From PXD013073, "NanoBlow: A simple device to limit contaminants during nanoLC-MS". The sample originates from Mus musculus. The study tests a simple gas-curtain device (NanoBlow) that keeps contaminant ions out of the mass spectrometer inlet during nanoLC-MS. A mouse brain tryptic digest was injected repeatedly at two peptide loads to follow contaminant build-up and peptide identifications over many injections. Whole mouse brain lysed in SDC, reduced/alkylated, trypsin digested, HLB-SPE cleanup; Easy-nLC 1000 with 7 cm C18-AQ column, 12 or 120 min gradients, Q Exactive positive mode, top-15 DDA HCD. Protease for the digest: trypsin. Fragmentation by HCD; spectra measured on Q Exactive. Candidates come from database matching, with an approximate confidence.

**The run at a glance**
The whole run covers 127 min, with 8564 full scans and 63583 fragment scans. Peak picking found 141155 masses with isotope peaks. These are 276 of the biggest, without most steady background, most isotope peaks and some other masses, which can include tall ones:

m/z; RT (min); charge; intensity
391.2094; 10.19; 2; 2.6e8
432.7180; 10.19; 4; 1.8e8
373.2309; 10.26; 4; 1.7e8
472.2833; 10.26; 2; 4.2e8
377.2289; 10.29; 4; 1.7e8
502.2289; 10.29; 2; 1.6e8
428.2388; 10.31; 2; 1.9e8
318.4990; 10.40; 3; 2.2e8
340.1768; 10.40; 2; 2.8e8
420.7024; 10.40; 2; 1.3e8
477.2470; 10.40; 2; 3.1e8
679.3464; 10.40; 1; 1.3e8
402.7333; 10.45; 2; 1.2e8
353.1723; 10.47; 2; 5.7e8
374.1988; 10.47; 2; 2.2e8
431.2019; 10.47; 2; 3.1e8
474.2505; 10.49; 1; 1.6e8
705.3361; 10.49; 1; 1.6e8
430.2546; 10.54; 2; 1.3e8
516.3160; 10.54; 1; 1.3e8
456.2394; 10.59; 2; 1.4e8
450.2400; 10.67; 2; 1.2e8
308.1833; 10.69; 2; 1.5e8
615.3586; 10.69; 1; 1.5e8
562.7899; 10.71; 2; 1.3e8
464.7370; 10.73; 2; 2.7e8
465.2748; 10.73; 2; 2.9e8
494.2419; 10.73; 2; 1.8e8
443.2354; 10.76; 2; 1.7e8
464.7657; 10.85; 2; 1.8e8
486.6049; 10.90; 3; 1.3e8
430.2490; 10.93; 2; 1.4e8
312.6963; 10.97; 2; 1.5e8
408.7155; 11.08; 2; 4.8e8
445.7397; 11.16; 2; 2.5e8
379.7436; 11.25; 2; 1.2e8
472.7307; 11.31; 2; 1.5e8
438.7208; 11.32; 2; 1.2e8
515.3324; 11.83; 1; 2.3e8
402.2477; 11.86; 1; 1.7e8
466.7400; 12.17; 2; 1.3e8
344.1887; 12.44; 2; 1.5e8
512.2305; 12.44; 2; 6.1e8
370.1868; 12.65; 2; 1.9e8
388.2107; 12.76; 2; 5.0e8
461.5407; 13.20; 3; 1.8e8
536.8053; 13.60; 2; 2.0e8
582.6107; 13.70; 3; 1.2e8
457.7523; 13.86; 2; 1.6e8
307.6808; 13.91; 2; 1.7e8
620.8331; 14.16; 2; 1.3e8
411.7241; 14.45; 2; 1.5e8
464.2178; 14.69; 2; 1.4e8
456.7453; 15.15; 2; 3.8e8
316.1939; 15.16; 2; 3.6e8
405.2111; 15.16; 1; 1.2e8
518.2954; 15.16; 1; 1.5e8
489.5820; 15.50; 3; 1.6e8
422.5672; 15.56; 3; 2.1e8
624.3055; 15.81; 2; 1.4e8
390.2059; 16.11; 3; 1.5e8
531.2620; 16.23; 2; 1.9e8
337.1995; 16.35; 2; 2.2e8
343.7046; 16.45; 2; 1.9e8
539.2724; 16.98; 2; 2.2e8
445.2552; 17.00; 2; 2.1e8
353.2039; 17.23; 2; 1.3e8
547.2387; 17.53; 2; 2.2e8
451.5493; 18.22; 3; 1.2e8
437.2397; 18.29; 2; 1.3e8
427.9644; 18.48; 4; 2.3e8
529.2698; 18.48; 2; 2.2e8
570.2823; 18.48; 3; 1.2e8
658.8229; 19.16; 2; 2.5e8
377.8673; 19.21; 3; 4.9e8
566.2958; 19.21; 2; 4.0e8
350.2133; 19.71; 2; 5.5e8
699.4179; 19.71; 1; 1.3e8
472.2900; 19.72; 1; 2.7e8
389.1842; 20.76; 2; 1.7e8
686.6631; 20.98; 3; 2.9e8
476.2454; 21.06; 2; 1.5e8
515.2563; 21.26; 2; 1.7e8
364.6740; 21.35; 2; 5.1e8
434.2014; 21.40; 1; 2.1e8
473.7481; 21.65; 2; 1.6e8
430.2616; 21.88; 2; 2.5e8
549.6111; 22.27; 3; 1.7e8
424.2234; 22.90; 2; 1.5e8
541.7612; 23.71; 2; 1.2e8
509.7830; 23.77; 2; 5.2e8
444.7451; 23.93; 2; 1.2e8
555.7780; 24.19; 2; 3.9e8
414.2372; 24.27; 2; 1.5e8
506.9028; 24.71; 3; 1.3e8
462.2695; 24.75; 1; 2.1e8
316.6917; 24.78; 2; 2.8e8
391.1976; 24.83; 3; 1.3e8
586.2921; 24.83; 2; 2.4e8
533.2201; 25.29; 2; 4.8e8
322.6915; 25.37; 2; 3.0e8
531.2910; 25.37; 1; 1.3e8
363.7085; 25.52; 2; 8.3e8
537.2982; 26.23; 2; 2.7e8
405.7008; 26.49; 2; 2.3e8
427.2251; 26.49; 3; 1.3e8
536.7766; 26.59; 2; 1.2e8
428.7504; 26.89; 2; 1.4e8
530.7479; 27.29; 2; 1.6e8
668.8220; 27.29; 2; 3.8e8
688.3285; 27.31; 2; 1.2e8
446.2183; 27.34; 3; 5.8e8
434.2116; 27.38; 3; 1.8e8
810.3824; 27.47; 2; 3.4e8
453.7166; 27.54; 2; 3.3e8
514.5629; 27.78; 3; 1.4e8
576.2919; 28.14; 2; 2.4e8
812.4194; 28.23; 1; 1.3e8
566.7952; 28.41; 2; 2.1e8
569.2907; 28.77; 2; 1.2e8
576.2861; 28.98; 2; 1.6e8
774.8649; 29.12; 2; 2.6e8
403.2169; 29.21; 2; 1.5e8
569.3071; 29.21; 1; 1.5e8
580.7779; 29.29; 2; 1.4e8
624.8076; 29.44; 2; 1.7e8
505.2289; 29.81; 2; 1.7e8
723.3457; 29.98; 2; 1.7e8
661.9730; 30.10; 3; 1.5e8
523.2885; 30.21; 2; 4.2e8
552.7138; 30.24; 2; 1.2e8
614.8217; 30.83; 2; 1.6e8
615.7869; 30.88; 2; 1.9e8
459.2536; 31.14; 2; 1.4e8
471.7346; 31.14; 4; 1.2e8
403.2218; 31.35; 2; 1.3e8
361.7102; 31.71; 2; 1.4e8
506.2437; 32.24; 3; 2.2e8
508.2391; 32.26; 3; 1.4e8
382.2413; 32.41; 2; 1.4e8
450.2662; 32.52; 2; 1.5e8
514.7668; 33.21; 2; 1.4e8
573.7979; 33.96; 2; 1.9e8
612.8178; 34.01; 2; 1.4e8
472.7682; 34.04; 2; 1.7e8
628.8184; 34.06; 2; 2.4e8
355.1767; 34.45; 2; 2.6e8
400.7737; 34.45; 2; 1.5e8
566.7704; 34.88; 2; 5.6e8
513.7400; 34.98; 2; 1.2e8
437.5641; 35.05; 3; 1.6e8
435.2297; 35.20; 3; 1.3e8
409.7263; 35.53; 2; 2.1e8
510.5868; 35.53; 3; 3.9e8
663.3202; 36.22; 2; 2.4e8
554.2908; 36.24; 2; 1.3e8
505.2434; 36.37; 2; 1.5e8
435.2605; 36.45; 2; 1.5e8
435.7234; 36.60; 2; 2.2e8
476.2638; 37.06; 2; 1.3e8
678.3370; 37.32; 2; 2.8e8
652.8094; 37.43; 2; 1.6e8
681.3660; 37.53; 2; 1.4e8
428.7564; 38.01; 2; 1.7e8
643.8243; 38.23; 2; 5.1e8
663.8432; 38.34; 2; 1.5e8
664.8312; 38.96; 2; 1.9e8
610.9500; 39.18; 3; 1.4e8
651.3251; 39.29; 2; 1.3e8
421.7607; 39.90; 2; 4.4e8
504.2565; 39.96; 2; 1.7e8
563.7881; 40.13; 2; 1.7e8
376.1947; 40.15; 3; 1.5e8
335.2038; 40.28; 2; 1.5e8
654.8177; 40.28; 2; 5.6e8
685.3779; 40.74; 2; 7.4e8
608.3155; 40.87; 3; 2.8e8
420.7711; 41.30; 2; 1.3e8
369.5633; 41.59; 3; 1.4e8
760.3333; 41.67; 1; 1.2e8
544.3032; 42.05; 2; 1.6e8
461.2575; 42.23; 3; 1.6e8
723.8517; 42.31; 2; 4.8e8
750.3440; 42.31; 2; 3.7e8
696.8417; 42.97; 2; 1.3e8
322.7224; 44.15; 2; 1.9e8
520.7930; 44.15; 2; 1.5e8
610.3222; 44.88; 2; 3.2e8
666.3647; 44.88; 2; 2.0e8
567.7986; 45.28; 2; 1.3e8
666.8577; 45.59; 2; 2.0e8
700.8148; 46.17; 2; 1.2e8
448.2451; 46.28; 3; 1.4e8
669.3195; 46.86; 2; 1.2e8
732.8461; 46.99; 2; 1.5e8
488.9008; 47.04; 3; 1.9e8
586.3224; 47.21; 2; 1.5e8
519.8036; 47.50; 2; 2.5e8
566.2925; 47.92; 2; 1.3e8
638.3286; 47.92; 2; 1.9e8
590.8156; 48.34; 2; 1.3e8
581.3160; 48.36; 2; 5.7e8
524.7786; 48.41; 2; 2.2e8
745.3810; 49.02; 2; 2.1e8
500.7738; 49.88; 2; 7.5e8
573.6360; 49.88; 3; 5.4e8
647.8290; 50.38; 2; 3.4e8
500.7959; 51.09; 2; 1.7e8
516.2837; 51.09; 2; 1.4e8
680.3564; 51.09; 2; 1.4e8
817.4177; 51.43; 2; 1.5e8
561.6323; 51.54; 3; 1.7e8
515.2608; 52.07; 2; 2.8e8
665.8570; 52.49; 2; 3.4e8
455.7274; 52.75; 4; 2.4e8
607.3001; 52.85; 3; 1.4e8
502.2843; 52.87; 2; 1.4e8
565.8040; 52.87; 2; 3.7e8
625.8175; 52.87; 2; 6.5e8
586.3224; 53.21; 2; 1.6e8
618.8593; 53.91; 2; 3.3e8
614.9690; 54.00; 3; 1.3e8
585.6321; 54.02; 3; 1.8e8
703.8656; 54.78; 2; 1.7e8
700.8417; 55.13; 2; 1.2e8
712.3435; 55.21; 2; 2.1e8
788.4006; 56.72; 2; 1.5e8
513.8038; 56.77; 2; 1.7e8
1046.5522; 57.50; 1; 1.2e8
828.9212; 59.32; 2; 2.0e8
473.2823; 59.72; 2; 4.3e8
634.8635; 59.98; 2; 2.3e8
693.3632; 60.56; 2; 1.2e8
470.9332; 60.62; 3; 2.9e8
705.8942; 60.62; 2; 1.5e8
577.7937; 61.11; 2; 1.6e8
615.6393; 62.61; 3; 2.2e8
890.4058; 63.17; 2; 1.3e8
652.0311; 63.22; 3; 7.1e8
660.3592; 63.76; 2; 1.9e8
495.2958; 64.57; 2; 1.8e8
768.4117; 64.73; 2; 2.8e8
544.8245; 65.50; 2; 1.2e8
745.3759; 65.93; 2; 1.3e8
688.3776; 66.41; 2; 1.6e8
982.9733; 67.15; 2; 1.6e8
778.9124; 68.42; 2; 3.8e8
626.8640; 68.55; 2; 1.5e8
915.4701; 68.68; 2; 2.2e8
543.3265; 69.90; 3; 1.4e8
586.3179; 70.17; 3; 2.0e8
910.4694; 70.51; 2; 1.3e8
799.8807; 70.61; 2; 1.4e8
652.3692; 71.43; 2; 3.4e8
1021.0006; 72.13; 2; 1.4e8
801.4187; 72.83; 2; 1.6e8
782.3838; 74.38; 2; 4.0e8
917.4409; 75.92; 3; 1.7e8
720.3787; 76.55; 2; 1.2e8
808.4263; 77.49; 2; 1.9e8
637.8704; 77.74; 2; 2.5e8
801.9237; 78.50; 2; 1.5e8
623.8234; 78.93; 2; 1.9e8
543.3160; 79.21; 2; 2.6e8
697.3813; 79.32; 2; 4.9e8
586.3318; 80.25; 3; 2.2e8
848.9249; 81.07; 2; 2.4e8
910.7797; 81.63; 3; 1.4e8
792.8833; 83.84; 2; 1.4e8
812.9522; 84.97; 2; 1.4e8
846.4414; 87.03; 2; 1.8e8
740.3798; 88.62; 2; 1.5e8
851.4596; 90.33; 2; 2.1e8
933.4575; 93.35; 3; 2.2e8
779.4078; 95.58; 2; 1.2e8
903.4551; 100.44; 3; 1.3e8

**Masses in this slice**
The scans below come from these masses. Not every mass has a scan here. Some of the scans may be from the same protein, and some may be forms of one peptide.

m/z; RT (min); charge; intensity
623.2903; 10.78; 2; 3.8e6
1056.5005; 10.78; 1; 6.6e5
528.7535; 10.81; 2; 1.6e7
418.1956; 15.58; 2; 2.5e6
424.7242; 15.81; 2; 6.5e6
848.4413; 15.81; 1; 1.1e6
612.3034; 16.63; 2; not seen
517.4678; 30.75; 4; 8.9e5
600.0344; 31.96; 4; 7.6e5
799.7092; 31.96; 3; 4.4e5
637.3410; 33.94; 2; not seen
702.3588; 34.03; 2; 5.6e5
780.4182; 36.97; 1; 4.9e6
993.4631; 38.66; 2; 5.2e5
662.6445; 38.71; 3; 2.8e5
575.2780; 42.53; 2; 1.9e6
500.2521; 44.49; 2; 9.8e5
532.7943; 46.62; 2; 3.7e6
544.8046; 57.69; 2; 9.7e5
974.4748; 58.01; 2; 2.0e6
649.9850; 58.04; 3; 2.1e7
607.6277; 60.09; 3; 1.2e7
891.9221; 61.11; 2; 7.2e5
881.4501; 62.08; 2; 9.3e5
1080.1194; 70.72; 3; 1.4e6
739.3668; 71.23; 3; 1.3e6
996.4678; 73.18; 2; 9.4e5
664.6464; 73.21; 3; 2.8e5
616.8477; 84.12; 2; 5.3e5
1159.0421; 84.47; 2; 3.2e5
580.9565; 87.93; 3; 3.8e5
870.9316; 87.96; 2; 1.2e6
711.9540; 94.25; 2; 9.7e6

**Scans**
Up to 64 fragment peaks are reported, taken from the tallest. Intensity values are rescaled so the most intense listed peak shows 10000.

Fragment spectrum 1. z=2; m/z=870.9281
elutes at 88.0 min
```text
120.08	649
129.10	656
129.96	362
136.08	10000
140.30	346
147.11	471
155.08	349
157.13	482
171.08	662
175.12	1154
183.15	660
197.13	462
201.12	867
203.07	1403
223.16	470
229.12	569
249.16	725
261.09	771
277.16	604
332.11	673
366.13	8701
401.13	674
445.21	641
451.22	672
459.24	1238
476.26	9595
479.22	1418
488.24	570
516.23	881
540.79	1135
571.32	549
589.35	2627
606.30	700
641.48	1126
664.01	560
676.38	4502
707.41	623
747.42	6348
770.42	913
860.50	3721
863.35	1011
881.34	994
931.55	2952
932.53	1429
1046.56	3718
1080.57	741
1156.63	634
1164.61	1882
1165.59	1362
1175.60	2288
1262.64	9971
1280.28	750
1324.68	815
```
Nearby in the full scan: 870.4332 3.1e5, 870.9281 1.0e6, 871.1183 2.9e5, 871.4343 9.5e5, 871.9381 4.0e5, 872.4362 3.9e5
Proposed sequence: SDYISEDALASLPGFR, probability 0.99
Peak assignments:
- y_1+, 175.12
- y_4+, 476.26
- y_5+, 589.35
- y_6+, 676.38
- y_7+, 747.42
- y_8+, 860.50
- y_9+, 931.55
- y_10+, 1046.56
- y_11+, 1175.60
- y_12+, 1262.64
- b_2+, 203.07
- b_3+, 366.13
- b_4+, 479.22
- b_8+, 881.34
- y_4-NH3+, 459.24
- b_8-H2O+, 863.35
- a_4+, 451.22
- internal PG, 155.08
- internal IS, 201.12
- internal YI-CO, 249.16
- internal YI, 277.16
- internal SED, 332.11
- imm(F), 120.08
- imm(Y), 136.08

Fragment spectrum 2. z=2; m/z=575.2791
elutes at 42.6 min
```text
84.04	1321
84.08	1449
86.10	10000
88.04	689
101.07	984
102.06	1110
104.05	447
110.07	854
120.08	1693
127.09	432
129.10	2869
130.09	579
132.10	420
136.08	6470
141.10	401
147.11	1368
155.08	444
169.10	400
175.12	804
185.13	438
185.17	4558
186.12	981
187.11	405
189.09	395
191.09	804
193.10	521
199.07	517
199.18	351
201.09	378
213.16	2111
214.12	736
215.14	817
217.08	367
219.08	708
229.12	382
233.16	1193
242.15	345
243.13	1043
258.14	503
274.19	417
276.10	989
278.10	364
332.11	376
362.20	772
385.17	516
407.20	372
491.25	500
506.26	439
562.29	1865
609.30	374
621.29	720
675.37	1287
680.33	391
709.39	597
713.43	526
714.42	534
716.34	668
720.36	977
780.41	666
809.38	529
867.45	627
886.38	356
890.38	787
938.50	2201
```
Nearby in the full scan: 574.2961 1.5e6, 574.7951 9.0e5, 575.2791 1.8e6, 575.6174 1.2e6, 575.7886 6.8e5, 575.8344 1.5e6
Proposed sequence: SQDVEALMEK, probability 0.90
Peak assignments:
- y_1+, 147.11
- y_3+, 407.20
- y_6+, 720.36
- y_1-H2O+, 129.10
- y_1-NH3+, 130.09
- y_2-H2O+, 258.14
- b_2-NH3+, 199.07
- imm(E-H2O), 84.04
- imm(K-NH3), 84.08
- imm(L/I), 86.10
- imm(D), 88.04
- imm(Q), 101.07
- imm(E), 102.06
- imm(M), 104.05

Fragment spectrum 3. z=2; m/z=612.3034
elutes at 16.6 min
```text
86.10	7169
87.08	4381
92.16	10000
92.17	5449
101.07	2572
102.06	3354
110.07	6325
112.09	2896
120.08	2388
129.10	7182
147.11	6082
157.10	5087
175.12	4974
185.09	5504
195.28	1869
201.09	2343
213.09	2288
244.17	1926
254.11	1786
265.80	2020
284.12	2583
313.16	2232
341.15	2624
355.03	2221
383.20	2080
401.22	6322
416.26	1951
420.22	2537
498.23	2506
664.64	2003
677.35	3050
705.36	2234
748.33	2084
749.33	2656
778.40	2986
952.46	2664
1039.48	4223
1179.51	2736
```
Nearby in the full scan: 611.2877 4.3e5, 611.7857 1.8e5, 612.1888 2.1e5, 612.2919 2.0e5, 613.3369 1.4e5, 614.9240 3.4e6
Proposed sequence: SPSSSTGSIASSR, probability 0.99
Peak assignments:
- y_1+, 175.12
- y_4+, 420.22
- y_7+, 677.35
- y_8+, 778.40
- y_10+, 952.46
- y_11+, 1039.48
- b_2+, 185.09
- b_3-H2O+, 254.11
- b_4-H2O+, 341.15
- a_2+, 157.10
- imm(L/I), 86.10
- imm(R-NH3), 112.09

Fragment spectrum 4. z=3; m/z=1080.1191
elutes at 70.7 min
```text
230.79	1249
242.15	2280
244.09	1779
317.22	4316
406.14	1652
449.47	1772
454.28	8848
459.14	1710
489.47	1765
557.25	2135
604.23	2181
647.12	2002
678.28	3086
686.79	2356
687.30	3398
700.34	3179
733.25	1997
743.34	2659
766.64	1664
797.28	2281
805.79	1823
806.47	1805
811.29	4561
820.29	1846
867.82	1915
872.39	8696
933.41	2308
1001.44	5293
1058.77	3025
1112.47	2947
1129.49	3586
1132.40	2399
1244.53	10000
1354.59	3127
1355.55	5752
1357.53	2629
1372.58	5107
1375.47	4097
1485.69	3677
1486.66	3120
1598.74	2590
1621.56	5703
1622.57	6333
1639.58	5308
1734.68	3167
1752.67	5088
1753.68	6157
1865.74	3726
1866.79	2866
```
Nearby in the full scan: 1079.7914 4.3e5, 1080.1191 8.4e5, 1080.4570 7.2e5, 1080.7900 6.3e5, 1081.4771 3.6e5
Proposed sequence: QEFDTMEDHAGDYTLLQDQEGDMDHGLK, probability 0.90
Peak assignments:
- y_3+, 317.22
- y_4+, 454.28
- y_6+, 700.34
- y_8+, 872.39
- y_9+, 1001.44
- y_10+, 1129.49
- y_11+, 1244.53
- y_12+, 1372.58
- y_12++, 686.79
- y_13+, 1485.69
- y_13++, 743.34
- y_14+, 1598.74
- b_15+, 1753.68
- b_16+, 1866.79
- y_10-NH3+, 1112.47
- y_12-H2O+, 1354.59
- y_12-NH3+, 1355.55
- y_12-NH3++, 678.28
- b_5-NH3+, 604.23
- internal LQ, 242.15
- internal QD, 244.09

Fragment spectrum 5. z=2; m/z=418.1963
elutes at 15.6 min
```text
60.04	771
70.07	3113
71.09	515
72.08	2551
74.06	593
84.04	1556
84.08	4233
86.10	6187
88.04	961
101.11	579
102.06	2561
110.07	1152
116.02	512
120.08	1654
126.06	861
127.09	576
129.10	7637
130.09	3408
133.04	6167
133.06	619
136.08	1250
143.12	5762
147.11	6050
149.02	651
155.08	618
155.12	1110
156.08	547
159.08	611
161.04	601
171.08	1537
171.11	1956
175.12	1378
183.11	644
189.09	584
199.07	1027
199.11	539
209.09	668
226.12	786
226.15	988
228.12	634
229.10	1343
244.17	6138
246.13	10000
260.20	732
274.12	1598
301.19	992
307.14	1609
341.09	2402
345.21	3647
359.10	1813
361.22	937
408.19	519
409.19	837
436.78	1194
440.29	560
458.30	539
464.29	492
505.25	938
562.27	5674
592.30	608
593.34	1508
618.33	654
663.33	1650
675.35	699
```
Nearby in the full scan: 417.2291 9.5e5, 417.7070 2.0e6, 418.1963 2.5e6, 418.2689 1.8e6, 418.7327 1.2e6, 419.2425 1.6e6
Proposed sequence: C(+57.02)LGPTC(+57.02)K, probability 0.99
Peak assignments:
- y_1+, 147.11
- y_2+, 307.14
- y_3+, 408.19
- y_4+, 505.25
- y_5+, 562.27
- y_6+, 675.35
- b_2+, 274.12
- y_1-H2O+, 129.10
- y_1-NH3+, 130.09
- a_1+, 133.04
- a_2+, 246.13
- precursor-H2O++, 409.19
- imm(P), 70.07
- imm(T), 74.06
- imm(K-NH3), 84.08
- imm(L/I), 86.10
- imm(K), 101.11

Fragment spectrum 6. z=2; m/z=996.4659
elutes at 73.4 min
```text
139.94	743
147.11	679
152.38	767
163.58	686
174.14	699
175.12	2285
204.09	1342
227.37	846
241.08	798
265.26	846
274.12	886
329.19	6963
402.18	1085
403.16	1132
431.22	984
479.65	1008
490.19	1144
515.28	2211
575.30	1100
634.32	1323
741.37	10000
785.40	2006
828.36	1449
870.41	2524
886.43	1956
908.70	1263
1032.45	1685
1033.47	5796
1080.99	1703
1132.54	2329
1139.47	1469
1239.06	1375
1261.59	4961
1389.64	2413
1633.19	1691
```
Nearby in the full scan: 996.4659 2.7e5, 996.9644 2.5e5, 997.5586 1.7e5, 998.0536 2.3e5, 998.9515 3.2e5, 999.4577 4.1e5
Proposed sequence: LSEC(+57.02)LQEVYEPEWPGR, probability 0.99
Peak assignments:
- y_1+, 175.12
- y_3+, 329.19
- y_4+, 515.28
- y_6+, 741.37
- y_7+, 870.41
- y_8+, 1033.47
- y_9+, 1132.54
- y_10+, 1261.59
- y_11+, 1389.64
- b_4+, 490.19
- internal C(+57.02)LQ, 402.18
- internal EC(+57.02)L, 403.16

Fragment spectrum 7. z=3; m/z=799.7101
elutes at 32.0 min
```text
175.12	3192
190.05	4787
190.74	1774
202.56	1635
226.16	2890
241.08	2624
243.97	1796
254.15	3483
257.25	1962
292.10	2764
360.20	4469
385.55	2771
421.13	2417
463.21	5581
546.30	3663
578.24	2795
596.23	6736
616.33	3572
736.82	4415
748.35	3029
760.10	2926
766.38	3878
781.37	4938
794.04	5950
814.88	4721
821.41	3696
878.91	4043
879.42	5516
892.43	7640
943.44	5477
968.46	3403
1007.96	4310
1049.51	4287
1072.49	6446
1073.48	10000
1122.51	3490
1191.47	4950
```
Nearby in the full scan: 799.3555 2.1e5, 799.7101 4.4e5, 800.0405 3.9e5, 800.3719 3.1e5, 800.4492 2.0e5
Proposed sequence: GPVEEEKRPLAPEEEEDAGC(+57.02)R, probability 0.99
Peak assignments:
- y_1+, 175.12
- y_4+, 463.21
- y_5+, 578.24
- y_10+, 1191.47
- y_10++, 596.23
- y_13++, 736.82
- y_14++, 814.88
- y_15++, 878.91
- y_16++, 943.44
- y_17++, 1007.96
- y_18++, 1072.49
- y_19+++, 748.35
- b_3+, 254.15
- a_3+, 226.16
- precursor-NH3+++, 794.04
- y_15++ 13C, 879.42

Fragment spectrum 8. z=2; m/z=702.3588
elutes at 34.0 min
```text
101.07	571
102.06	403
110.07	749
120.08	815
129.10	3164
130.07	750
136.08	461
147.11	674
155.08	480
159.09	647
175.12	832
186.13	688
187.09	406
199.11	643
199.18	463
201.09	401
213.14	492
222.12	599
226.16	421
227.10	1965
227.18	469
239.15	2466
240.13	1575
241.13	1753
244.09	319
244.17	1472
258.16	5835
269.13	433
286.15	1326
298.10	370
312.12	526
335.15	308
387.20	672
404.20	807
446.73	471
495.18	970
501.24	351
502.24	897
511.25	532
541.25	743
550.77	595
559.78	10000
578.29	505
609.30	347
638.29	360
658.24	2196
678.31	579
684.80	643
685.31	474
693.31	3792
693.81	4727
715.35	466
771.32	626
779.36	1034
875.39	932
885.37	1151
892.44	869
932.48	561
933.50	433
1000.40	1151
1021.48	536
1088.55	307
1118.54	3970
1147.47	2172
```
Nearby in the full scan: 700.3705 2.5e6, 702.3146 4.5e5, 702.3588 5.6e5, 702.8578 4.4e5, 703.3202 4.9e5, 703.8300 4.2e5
Proposed sequence: WVPEITHHC(+57.02)PK, probability 0.90
Peak assignments:
- y_1+, 147.11
- y_2+, 244.17
- y_3+, 404.20
- y_4+, 541.25
- y_5+, 678.31
- y_6+, 779.36
- y_7+, 892.44
- y_7++, 446.73
- y_8+, 1021.48
- y_8++, 511.25
- y_9+, 1118.54
- y_9++, 559.78
- y_10++, 609.30
- b_2+, 286.15
- y_1-H2O+, 129.10
- y_2-H2O+, 226.16
- y_9-H2O++, 550.77
- a_2+, 258.16
- internal PE-CO, 199.11
- internal PE, 227.10
- internal HC(+57.02), 298.10
- internal PEITH, 578.29
- internal PEITHH, 715.35
- imm(E), 102.06
- imm(H), 110.07
- imm(W), 159.09
Further peaks fit a co-eluting peptide: QKFDNLYC(+57.02)C(+57.02)R, charge 2, m/z 702.31; its peaks: y_1+ 175.12, y_2+ 335.15, y_3+ 495.18, y_4+ 658.24, y_5+ 771.32, y_6+ 885.37, y_7+ 1000.40, y_8+ 1147.47

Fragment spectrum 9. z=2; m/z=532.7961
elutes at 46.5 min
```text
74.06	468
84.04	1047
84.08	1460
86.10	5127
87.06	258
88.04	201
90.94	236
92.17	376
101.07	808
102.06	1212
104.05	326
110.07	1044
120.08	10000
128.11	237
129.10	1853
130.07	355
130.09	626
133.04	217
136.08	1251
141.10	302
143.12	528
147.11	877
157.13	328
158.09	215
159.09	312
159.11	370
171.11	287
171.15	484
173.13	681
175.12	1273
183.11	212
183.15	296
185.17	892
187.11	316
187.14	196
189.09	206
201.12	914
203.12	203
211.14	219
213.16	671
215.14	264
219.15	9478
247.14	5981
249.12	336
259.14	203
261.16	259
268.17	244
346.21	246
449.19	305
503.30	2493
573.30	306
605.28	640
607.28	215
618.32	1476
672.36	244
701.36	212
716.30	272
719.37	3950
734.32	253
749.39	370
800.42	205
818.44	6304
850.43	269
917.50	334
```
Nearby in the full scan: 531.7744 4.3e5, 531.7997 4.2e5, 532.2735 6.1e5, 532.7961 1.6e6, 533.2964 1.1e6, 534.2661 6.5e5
Proposed sequence: FVVTDGGITR, probability 0.99
Peak assignments:
- y_1+, 175.12
- y_5+, 503.30
- y_6+, 618.32
- y_7+, 719.37
- y_8+, 818.44
- y_9+, 917.50
- b_2+, 247.14
- b_3+, 346.21
- y_1-NH3+, 158.09
- y_2-NH3+, 259.14
- y_7-H2O+, 701.36
- y_8-H2O+, 800.42
- a_2+, 219.15
- internal GI-CO, 143.12
- internal GI, 171.11
- internal VT-CO, 173.13
- internal VT-H2O, 183.11
- internal IT-CO, 187.14
- internal VT, 201.12
- internal IT, 215.14
- imm(T), 74.06
- imm(L/I), 86.10
- imm(D), 88.04
- imm(F), 120.08

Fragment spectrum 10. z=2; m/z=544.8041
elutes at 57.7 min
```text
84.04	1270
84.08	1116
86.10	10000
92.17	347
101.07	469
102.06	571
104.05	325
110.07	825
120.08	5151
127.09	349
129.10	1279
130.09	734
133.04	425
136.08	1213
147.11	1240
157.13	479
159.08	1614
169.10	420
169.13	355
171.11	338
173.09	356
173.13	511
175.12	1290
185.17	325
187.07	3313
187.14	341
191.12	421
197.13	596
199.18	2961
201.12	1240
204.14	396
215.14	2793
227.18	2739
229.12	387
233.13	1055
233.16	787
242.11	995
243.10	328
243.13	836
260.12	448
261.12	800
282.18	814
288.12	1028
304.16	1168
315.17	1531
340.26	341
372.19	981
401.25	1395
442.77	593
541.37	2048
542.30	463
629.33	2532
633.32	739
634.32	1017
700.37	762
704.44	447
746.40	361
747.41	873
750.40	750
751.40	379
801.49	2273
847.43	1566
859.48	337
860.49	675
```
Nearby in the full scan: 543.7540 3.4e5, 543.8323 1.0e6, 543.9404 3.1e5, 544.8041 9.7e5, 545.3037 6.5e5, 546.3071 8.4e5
Proposed sequence: DATPYPALIK, probability 0.99
Peak assignments:
- y_1+, 147.11
- y_5+, 541.37
- y_6+, 704.44
- y_7+, 801.49
- y_7++, 401.25
- b_2+, 187.07
- b_3+, 288.12
- y_1-H2O+, 129.10
- y_1-NH3+, 130.09
- y_8-H2O++, 442.77
- a_2+, 159.08
- a_3+, 260.12
- internal PAL, 282.18
- internal PYPAL, 542.30
- imm(K-NH3), 84.08
- imm(L/I), 86.10
- imm(Y), 136.08

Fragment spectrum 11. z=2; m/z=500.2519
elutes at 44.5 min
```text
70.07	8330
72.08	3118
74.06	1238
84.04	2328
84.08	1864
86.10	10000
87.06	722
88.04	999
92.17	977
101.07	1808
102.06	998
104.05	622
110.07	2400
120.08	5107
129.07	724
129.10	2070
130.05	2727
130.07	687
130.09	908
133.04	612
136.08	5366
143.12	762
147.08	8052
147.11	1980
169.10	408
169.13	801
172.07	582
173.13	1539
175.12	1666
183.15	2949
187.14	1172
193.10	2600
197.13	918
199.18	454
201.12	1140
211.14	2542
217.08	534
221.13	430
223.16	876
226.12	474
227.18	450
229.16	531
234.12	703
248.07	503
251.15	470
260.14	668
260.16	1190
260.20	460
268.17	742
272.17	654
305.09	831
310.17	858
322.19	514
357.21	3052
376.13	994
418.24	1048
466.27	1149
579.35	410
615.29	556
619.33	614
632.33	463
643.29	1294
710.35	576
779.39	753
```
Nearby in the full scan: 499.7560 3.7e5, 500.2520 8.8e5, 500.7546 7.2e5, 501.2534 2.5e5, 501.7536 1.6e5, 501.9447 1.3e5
Proposed sequence: C(+57.02)SGAPVAPLQ, probability 0.99
Peak assignments:
- y_1+, 147.08
- y_2+, 260.16
- y_3+, 357.21
- b_2+, 248.07
- b_3+, 305.09
- b_4+, 376.13
- b_7+, 643.29
- y_1-H2O+, 129.07
- y_1-NH3+, 130.05
- a_1+, 133.04
- a_7+, 615.29
- internal GAP, 226.12
- internal APV, 268.17
- imm(P), 70.07
- imm(V), 72.08
- imm(Q-NH3), 84.04
- imm(L/I), 86.10
- imm(Q), 101.07

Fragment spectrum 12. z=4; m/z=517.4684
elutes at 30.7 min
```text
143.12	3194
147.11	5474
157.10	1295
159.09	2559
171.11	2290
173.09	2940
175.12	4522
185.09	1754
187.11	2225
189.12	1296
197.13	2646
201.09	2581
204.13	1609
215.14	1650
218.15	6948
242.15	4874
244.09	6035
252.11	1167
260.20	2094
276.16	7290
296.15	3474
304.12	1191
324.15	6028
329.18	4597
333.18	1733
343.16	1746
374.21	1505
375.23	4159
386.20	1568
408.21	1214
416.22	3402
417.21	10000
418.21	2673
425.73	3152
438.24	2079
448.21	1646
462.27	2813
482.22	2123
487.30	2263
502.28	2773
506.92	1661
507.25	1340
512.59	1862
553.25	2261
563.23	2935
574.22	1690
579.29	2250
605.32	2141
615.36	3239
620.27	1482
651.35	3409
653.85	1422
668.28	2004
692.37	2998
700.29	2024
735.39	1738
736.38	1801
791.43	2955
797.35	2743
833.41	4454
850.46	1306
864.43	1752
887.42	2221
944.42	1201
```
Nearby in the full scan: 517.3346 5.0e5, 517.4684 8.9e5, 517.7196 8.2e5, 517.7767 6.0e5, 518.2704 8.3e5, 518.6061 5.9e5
Proposed sequence: HWTGADC(+57.02)GTHFPHN(+0.98)DDAK, probability 0.99
Peak assignments:
- y_1+, 147.11
- y_2+, 218.15
- y_3+, 333.18
- y_4+, 448.21
- y_5+, 563.23
- y_6+, 700.29
- y_7+, 797.35
- y_8+, 944.42
- y_11++, 620.27
- b_2+, 324.15
- b_4+, 482.22
- b_5+, 553.25
- b_6+, 668.28
- a_2+, 296.15
- internal GAD, 244.09
- imm(W), 159.09

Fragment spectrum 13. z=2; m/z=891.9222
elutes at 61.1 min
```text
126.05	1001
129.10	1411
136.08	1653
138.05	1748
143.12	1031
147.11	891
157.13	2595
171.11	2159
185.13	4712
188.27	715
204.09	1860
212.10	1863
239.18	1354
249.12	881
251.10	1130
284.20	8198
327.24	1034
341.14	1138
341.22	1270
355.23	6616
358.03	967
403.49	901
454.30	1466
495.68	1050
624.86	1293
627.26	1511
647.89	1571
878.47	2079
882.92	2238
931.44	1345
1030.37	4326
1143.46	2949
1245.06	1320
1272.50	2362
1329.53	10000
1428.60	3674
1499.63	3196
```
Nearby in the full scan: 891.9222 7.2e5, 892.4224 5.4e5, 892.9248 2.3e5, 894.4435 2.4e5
Proposed sequence: ALVAVGEIC(+57.02)QDYDSDK, probability 0.99
Peak assignments:
- y_1+, 147.11
- y_5+, 627.26
- y_8+, 1030.37
- y_9+, 1143.46
- y_10+, 1272.50
- y_11+, 1329.53
- y_12+, 1428.60
- y_13+, 1499.63
- b_2+, 185.13
- b_3+, 284.20
- b_4+, 355.23
- b_5+, 454.30
- y_1-H2O+, 129.10
- a_2+, 157.13
- a_4+, 327.24
- precursor-H2O++, 882.92
- internal VA-CO, 143.12
- internal VA, 171.11
- imm(Y), 136.08

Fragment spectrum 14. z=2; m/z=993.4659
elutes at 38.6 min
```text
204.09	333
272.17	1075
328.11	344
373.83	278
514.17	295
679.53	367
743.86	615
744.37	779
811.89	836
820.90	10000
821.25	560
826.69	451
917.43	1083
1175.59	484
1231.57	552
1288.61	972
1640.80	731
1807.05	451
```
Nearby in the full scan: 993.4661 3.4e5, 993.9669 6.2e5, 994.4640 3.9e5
Proposed sequence: DTEPGPTGGGTVGSSGEEVPR, probability 0.90
Peak assignments:
- y_2+, 272.17
- y_9+, 917.43
- y_14+, 1288.61
- y_16++, 743.86
- y_18+, 1640.80
- y_18++, 820.90
- y_18-H2O++, 811.89
- b_3-H2O+, 328.11
- y_16++ 13C, 744.37

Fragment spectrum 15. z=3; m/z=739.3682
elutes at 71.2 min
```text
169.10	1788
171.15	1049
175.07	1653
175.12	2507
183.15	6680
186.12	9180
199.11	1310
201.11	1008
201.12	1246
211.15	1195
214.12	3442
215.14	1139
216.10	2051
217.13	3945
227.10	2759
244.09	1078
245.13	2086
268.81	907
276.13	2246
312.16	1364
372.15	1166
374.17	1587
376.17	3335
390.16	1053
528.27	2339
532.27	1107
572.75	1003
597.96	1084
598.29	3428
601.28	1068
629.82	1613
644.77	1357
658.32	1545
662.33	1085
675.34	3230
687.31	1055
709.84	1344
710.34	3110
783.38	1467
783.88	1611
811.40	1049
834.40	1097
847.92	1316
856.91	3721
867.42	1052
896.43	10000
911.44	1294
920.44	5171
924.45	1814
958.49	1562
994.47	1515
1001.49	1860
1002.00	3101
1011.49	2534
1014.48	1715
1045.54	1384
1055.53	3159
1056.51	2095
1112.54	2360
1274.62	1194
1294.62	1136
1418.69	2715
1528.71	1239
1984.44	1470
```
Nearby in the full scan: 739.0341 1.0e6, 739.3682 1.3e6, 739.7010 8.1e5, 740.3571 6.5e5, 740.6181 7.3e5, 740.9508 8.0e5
Proposed sequence: NVPLPEFPEHPFQEEHLR as its M+1 isotope, probability 0.45 or N(+0.98)VPLPEFPEHPFQEEHLR, probability 0.30
Deamidation and a 13C precursor both add about 1 Da.
Peak assignments for the first candidate:
- y_1+, 175.12
- y_6+, 811.40
- y_7+, 958.49
- y_8+, 1055.53
- y_8++, 528.27
- y_11+, 1418.69
- y_11++, 709.84
- y_12++, 783.38
- y_14++, 896.43
- y_16++, 1001.49
- b_2+, 214.12
- a_2+, 186.12
- internal PEF, 374.17
- y_11++ 13C, 710.34
- y_12++ 13C, 783.88

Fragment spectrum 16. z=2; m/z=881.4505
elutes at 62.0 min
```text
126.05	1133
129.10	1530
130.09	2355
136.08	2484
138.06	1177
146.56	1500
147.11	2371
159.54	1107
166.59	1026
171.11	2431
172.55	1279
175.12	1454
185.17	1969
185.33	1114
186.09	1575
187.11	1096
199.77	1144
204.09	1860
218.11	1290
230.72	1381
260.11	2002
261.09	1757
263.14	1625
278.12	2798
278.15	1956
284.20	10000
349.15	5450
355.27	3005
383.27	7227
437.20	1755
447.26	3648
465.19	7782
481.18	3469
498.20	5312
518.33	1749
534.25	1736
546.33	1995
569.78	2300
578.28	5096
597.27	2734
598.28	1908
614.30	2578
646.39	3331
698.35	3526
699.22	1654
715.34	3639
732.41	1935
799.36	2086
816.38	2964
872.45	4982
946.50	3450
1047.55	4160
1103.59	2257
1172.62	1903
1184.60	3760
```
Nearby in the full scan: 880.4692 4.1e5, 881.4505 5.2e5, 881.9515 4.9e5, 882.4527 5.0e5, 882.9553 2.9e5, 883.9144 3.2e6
Proposed sequence: C(+39.99)AIHLHTPATAAVSAMK, probability 0.35
Peak assignments:
- y_1+, 147.11
- y_2+, 278.15
- y_10+, 946.50
- y_11+, 1047.55
- y_12+, 1184.60
- b_4+, 465.19
- b_5+, 578.28
- b_6+, 715.34
- b_7+, 816.38
- b_12++, 614.30
- y_1-H2O+, 129.10
- y_1-NH3+, 130.09
- b_11-H2O++, 569.78
- b_14-H2O++, 698.35
- a_4+, 437.20
- precursor-H2O++, 872.45

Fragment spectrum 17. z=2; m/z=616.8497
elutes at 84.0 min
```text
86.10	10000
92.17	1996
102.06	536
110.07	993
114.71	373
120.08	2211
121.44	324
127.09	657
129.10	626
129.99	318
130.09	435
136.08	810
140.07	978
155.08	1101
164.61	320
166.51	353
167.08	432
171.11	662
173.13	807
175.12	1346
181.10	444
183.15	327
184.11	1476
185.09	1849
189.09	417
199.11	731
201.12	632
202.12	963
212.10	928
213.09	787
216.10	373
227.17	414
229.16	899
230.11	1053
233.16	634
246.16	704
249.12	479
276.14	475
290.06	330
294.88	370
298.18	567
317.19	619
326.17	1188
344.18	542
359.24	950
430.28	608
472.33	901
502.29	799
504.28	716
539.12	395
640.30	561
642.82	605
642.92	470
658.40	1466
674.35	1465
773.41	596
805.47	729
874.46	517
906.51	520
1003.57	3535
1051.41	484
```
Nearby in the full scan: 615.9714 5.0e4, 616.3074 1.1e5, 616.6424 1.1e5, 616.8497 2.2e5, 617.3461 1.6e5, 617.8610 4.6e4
Proposed sequence: QTPTFWILAR, probability 0.99
Peak assignments:
- y_1+, 175.12
- y_2+, 246.16
- y_3+, 359.24
- y_4+, 472.33
- y_5+, 658.40
- y_6+, 805.47
- y_7+, 906.51
- y_8+, 1003.57
- y_8++, 502.29
- b_2+, 230.11
- b_2-H2O+, 212.10
- b_2-NH3+, 213.09
- a_2+, 202.12
- internal TP-CO, 171.11
- internal TP-H2O, 181.10
- internal TP, 199.11
- internal IL, 227.17
- internal TF, 249.12
- imm(L/I), 86.10
- imm(F), 120.08

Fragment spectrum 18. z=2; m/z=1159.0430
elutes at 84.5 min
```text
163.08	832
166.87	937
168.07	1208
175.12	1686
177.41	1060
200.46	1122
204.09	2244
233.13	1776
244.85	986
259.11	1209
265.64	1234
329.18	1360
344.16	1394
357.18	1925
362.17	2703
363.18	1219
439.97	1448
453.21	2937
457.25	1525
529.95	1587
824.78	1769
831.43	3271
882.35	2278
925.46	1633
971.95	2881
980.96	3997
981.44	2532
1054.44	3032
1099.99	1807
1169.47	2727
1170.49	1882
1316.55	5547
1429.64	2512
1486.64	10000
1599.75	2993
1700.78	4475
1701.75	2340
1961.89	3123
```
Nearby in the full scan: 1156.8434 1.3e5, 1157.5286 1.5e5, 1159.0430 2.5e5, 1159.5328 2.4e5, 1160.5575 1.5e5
Proposed sequence: IGGEPYTLGLFDTAGQEDYDR, probability 0.99
Peak assignments:
- y_1+, 175.12
- y_3+, 453.21
- y_7+, 882.35
- y_9+, 1054.44
- y_10+, 1169.47
- y_11+, 1316.55
- y_12+, 1429.64
- y_13+, 1486.64
- y_14+, 1599.75
- y_15+, 1700.78
- y_17++, 980.96
- b_4+, 357.18
- b_8+, 831.43
- y_17-H2O++, 971.95
- a_4+, 329.18
- internal PYT-H2O, 344.16
- internal PYT, 362.17

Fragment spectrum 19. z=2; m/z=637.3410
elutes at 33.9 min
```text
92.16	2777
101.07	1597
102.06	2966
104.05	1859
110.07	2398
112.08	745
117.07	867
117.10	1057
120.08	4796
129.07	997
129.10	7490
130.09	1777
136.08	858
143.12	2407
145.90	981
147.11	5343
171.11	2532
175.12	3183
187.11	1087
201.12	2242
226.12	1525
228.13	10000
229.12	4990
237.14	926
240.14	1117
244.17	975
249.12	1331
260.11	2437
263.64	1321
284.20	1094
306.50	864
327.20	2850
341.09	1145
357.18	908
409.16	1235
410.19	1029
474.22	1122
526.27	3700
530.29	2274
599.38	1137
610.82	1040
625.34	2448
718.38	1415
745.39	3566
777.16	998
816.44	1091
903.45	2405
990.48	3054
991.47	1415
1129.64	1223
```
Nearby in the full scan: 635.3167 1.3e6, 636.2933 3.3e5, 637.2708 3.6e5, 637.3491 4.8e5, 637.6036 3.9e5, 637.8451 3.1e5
Proposed sequence: GLLSGQTSPTNAK, probability 0.95
Peak assignments:
- y_1+, 147.11
- y_5+, 530.29
- y_9+, 903.45
- y_10+, 990.48
- b_2+, 171.11
- b_3+, 284.20
- y_1-H2O+, 129.10
- y_1-NH3+, 130.09
- y_2-NH3+, 201.12
- a_2+, 143.12
- imm(Q), 101.07

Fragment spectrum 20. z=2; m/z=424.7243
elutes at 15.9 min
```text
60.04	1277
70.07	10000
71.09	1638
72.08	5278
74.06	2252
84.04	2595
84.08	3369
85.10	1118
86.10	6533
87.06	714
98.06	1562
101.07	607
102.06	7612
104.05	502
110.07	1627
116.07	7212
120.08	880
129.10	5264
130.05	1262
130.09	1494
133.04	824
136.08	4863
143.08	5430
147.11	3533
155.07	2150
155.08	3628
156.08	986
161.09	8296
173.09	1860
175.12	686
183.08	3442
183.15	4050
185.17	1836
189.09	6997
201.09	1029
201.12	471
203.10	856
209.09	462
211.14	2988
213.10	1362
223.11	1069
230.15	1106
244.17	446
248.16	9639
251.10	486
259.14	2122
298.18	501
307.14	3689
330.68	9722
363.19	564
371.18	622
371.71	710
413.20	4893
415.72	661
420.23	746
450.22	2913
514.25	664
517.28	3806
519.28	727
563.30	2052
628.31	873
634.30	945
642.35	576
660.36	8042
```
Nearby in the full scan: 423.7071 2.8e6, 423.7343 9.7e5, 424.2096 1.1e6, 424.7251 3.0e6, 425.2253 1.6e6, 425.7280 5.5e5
Proposed sequence: STPLSDTK, probability 0.99
Peak assignments:
- y_1+, 147.11
- y_2+, 248.16
- y_3+, 363.19
- y_4+, 450.22
- y_5+, 563.30
- y_6+, 660.36
- y_6++, 330.68
- b_2+, 189.09
- y_1-H2O+, 129.10
- y_1-NH3+, 130.09
- y_2-H2O+, 230.15
- y_6-H2O+, 642.35
- a_1+, 60.04
- a_2+, 161.09
- precursor-H2O++, 415.72
- internal PL-CO, 183.15
- internal LS, 201.12
- internal PL, 211.14
- internal PLS, 298.18
- internal PLSD, 413.20
- internal PLSDT, 514.25
- imm(P), 70.07
- imm(T), 74.06
- imm(K-NH3), 84.08
- imm(L/I), 86.10

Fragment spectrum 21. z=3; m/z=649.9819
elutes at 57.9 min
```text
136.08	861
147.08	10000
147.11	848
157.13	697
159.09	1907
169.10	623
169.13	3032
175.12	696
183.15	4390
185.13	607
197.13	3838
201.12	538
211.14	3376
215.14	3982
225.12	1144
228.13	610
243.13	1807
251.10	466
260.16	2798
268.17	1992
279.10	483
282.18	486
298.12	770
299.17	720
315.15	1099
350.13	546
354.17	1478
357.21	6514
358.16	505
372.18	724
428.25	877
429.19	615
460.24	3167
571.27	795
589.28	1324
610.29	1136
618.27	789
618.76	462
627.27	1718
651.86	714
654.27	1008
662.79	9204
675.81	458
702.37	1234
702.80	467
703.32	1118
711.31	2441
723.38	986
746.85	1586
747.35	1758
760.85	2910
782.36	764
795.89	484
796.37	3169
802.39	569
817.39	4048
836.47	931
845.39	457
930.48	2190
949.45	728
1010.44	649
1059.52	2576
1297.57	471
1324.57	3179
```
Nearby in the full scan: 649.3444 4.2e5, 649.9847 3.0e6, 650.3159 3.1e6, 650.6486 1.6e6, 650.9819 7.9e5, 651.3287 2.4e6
Compared with scan 11, the neutral mass is about 948.43 Da heavier. The peaks in common include that scan's y_1+, y_2+ and y_3+. Moved by the same mass: that scan's b_4+ to 1324.57 (b_11+ here).
Proposed sequence: WQNVHFHC(+57.02)SGAPVAPLQ, probability 0.99
Peak assignments:
- y_1+, 147.08
- y_2+, 260.16
- y_3+, 357.21
- y_4+, 428.25
- y_15++, 817.39
- b_2+, 315.15
- b_3+, 429.19
- b_7+, 949.45
- b_10++, 627.27
- b_11+, 1324.57
- b_11++, 662.79
- b_12++, 711.31
- b_13++, 760.85
- b_14++, 796.37
- y_2-NH3+, 243.13
- b_2-NH3+, 298.12
- b_10-NH3++, 618.76
- b_11-NH3++, 654.27
- b_12-NH3++, 702.80
- internal AP, 169.10
- internal PV-CO, 169.13
- internal PL-CO, 183.15
- internal PV, 197.13
- internal PL, 211.14
- internal APV, 268.17
- internal APL, 282.18
- imm(W), 159.09

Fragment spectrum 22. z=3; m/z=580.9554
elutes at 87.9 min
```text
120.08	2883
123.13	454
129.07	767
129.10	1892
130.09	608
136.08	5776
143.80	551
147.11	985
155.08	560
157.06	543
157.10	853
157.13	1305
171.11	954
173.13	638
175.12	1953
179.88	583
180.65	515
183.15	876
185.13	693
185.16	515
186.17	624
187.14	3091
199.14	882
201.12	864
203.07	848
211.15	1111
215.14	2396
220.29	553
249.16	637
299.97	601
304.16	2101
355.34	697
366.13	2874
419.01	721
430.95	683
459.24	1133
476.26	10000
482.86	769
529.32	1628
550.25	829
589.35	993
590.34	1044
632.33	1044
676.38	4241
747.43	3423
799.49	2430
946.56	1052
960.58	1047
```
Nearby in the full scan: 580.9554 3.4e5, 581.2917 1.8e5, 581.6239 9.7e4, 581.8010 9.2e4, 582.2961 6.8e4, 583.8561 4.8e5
The same neutral mass as scan 1, in a different charge state and at about the same time. Recurring here: that scan's b_2+, b_3+, y_1+, y_4+, y_5+ and y_6+.
Proposed sequence: SDYISEDALASLPGFR, probability 0.90
Peak assignments:
- y_1+, 175.12
- y_4+, 476.26
- y_5+, 589.35
- y_6+, 676.38
- b_2+, 203.07
- b_3+, 366.13
- y_4-NH3+, 459.24
- internal PG, 155.08
- internal AL-CO, 157.13
- internal IS-CO, 173.13
- internal LP-CO, 183.15
- internal AL, 185.13
- internal IS, 201.12
- internal LP, 211.15
- imm(F), 120.08
- imm(Y), 136.08

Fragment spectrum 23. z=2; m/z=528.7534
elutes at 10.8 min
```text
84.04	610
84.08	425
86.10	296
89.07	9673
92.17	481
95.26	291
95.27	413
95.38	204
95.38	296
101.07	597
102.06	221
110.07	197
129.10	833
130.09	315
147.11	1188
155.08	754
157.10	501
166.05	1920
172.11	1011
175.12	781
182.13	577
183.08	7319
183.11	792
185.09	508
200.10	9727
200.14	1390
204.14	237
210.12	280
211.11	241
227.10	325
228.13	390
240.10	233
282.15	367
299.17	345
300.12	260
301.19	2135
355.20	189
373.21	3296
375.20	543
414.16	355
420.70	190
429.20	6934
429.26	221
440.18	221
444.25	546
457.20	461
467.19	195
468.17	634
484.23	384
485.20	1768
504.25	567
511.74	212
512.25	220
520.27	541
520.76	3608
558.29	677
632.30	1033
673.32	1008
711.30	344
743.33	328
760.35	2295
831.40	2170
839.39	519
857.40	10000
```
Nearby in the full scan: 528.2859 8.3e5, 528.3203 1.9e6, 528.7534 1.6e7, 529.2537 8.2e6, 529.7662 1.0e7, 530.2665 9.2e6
Proposed sequence: AQPSDNAPEK, probability 0.99
Peak assignments:
- y_1+, 147.11
- y_3+, 373.21
- y_4+, 444.25
- y_5+, 558.29
- y_6+, 673.32
- y_7+, 760.35
- y_8+, 857.40
- y_8++, 429.20
- b_2+, 200.10
- y_1-H2O+, 129.10
- y_1-NH3+, 130.09
- y_3-H2O+, 355.20
- y_8-H2O+, 839.39
- y_9-H2O++, 484.23
- b_2-NH3+, 183.08
- a_2+, 172.11
- internal PS-CO, 157.10
- internal PS, 185.09
- internal PE, 227.10
- internal PSD, 300.12
- internal PSDN, 414.16
- internal PSDNA, 485.20
- imm(E-H2O), 84.04
- imm(K-NH3), 84.08
- imm(Q), 101.07
- imm(E), 102.06

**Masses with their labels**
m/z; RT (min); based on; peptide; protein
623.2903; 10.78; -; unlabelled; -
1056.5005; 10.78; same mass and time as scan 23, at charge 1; AQPSDNAPEK; Bin1
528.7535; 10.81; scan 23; AQPSDNAPEK; Bin1
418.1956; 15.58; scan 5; C(+57.02)LGPTC(+57.02)K; Add2
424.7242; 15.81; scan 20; STPLSDTK; Map1b
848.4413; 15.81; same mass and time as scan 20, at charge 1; STPLSDTK; Map1b
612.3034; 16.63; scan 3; SPSSSTGSIASSR; Adam22
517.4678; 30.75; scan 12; HWTGADC(+57.02)GTHFPHN(+0.98)DDAK; Adam22
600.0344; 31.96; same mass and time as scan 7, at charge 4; GPVEEEKRPLAPEEEEDAGC(+57.02)R; Fam131b
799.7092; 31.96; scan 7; GPVEEEKRPLAPEEEEDAGC(+57.02)R; Fam131b
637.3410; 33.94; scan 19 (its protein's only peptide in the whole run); GLLSGQTSPTNAK; Borcs5 (rests on one peptide)
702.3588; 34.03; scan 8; WVPEITHHC(+57.02)PK; Cdc42
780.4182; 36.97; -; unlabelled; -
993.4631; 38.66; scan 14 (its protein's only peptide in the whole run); DTEPGPTGGGTVGSSGEEVPR; Mtss2 (rests on one peptide)
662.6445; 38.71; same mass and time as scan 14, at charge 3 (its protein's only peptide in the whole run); DTEPGPTGGGTVGSSGEEVPR; Mtss2 (rests on one peptide)
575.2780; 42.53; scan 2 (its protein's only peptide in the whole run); SQDVEALMEK; Dnah6 (rests on one peptide)
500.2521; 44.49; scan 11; C(+57.02)SGAPVAPLQ; Camk2b
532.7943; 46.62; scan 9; FVVTDGGITR; Cacna2d1
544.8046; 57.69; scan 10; DATPYPALIK; Ide
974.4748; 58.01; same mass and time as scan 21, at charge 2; WQNVHFHC(+57.02)SGAPVAPLQ; Camk2b
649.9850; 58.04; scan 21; WQNVHFHC(+57.02)SGAPVAPLQ; Camk2b
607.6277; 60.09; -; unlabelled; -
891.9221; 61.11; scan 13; ALVAVGEIC(+57.02)QDYDSDK; Cpne4
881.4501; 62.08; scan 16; C(+39.99)AIHLHTPATAAVSAMK (only a guess); Add2, if the peptide is right
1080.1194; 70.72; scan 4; QEFDTMEDHAGDYTLLQDQEGDMDHGLK; Mapt
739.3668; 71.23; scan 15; NVPLPEFPEHPFQEEHLR as its M+1 isotope (only a guess); Ide, if the peptide is right
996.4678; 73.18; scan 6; LSEC(+57.02)LQEVYEPEWPGR; Bin1
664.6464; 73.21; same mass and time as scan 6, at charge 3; LSEC(+57.02)LQEVYEPEWPGR; Bin1
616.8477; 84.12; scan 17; QTPTFWILAR; Nae1
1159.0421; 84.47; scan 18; IGGEPYTLGLFDTAGQEDYDR; Cdc42
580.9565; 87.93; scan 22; SDYISEDALASLPGFR; Enpp6
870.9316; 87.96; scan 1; SDYISEDALASLPGFR; Enpp6
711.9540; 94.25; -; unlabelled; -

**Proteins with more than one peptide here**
- Scans 3 and 12: 2 peptides of Disintegrin and metalloproteinase domain-containing protein 22 (Adam22, Q9R1V6). These scans cover residues 703-720 and 864-876 of its 904 residues.
- Scans 6 and 23: 2 peptides of Myc box-dependent-interacting protein 1 (Bin1, O08539). These scans cover residues 82-97 and 283-292 of its 588 residues.
- Scans 8 and 18: 2 peptides of Cell division control protein 42 homolog (Cdc42, P60766). These scans cover residues 46-66 and 97-107 of its 191 residues.
- Scans 11 and 21: 2 peptides of Calcium/calmodulin-dependent protein kinase type II subunit beta (Camk2b, P28652). These scans cover residues 526-542 of its 542 residues.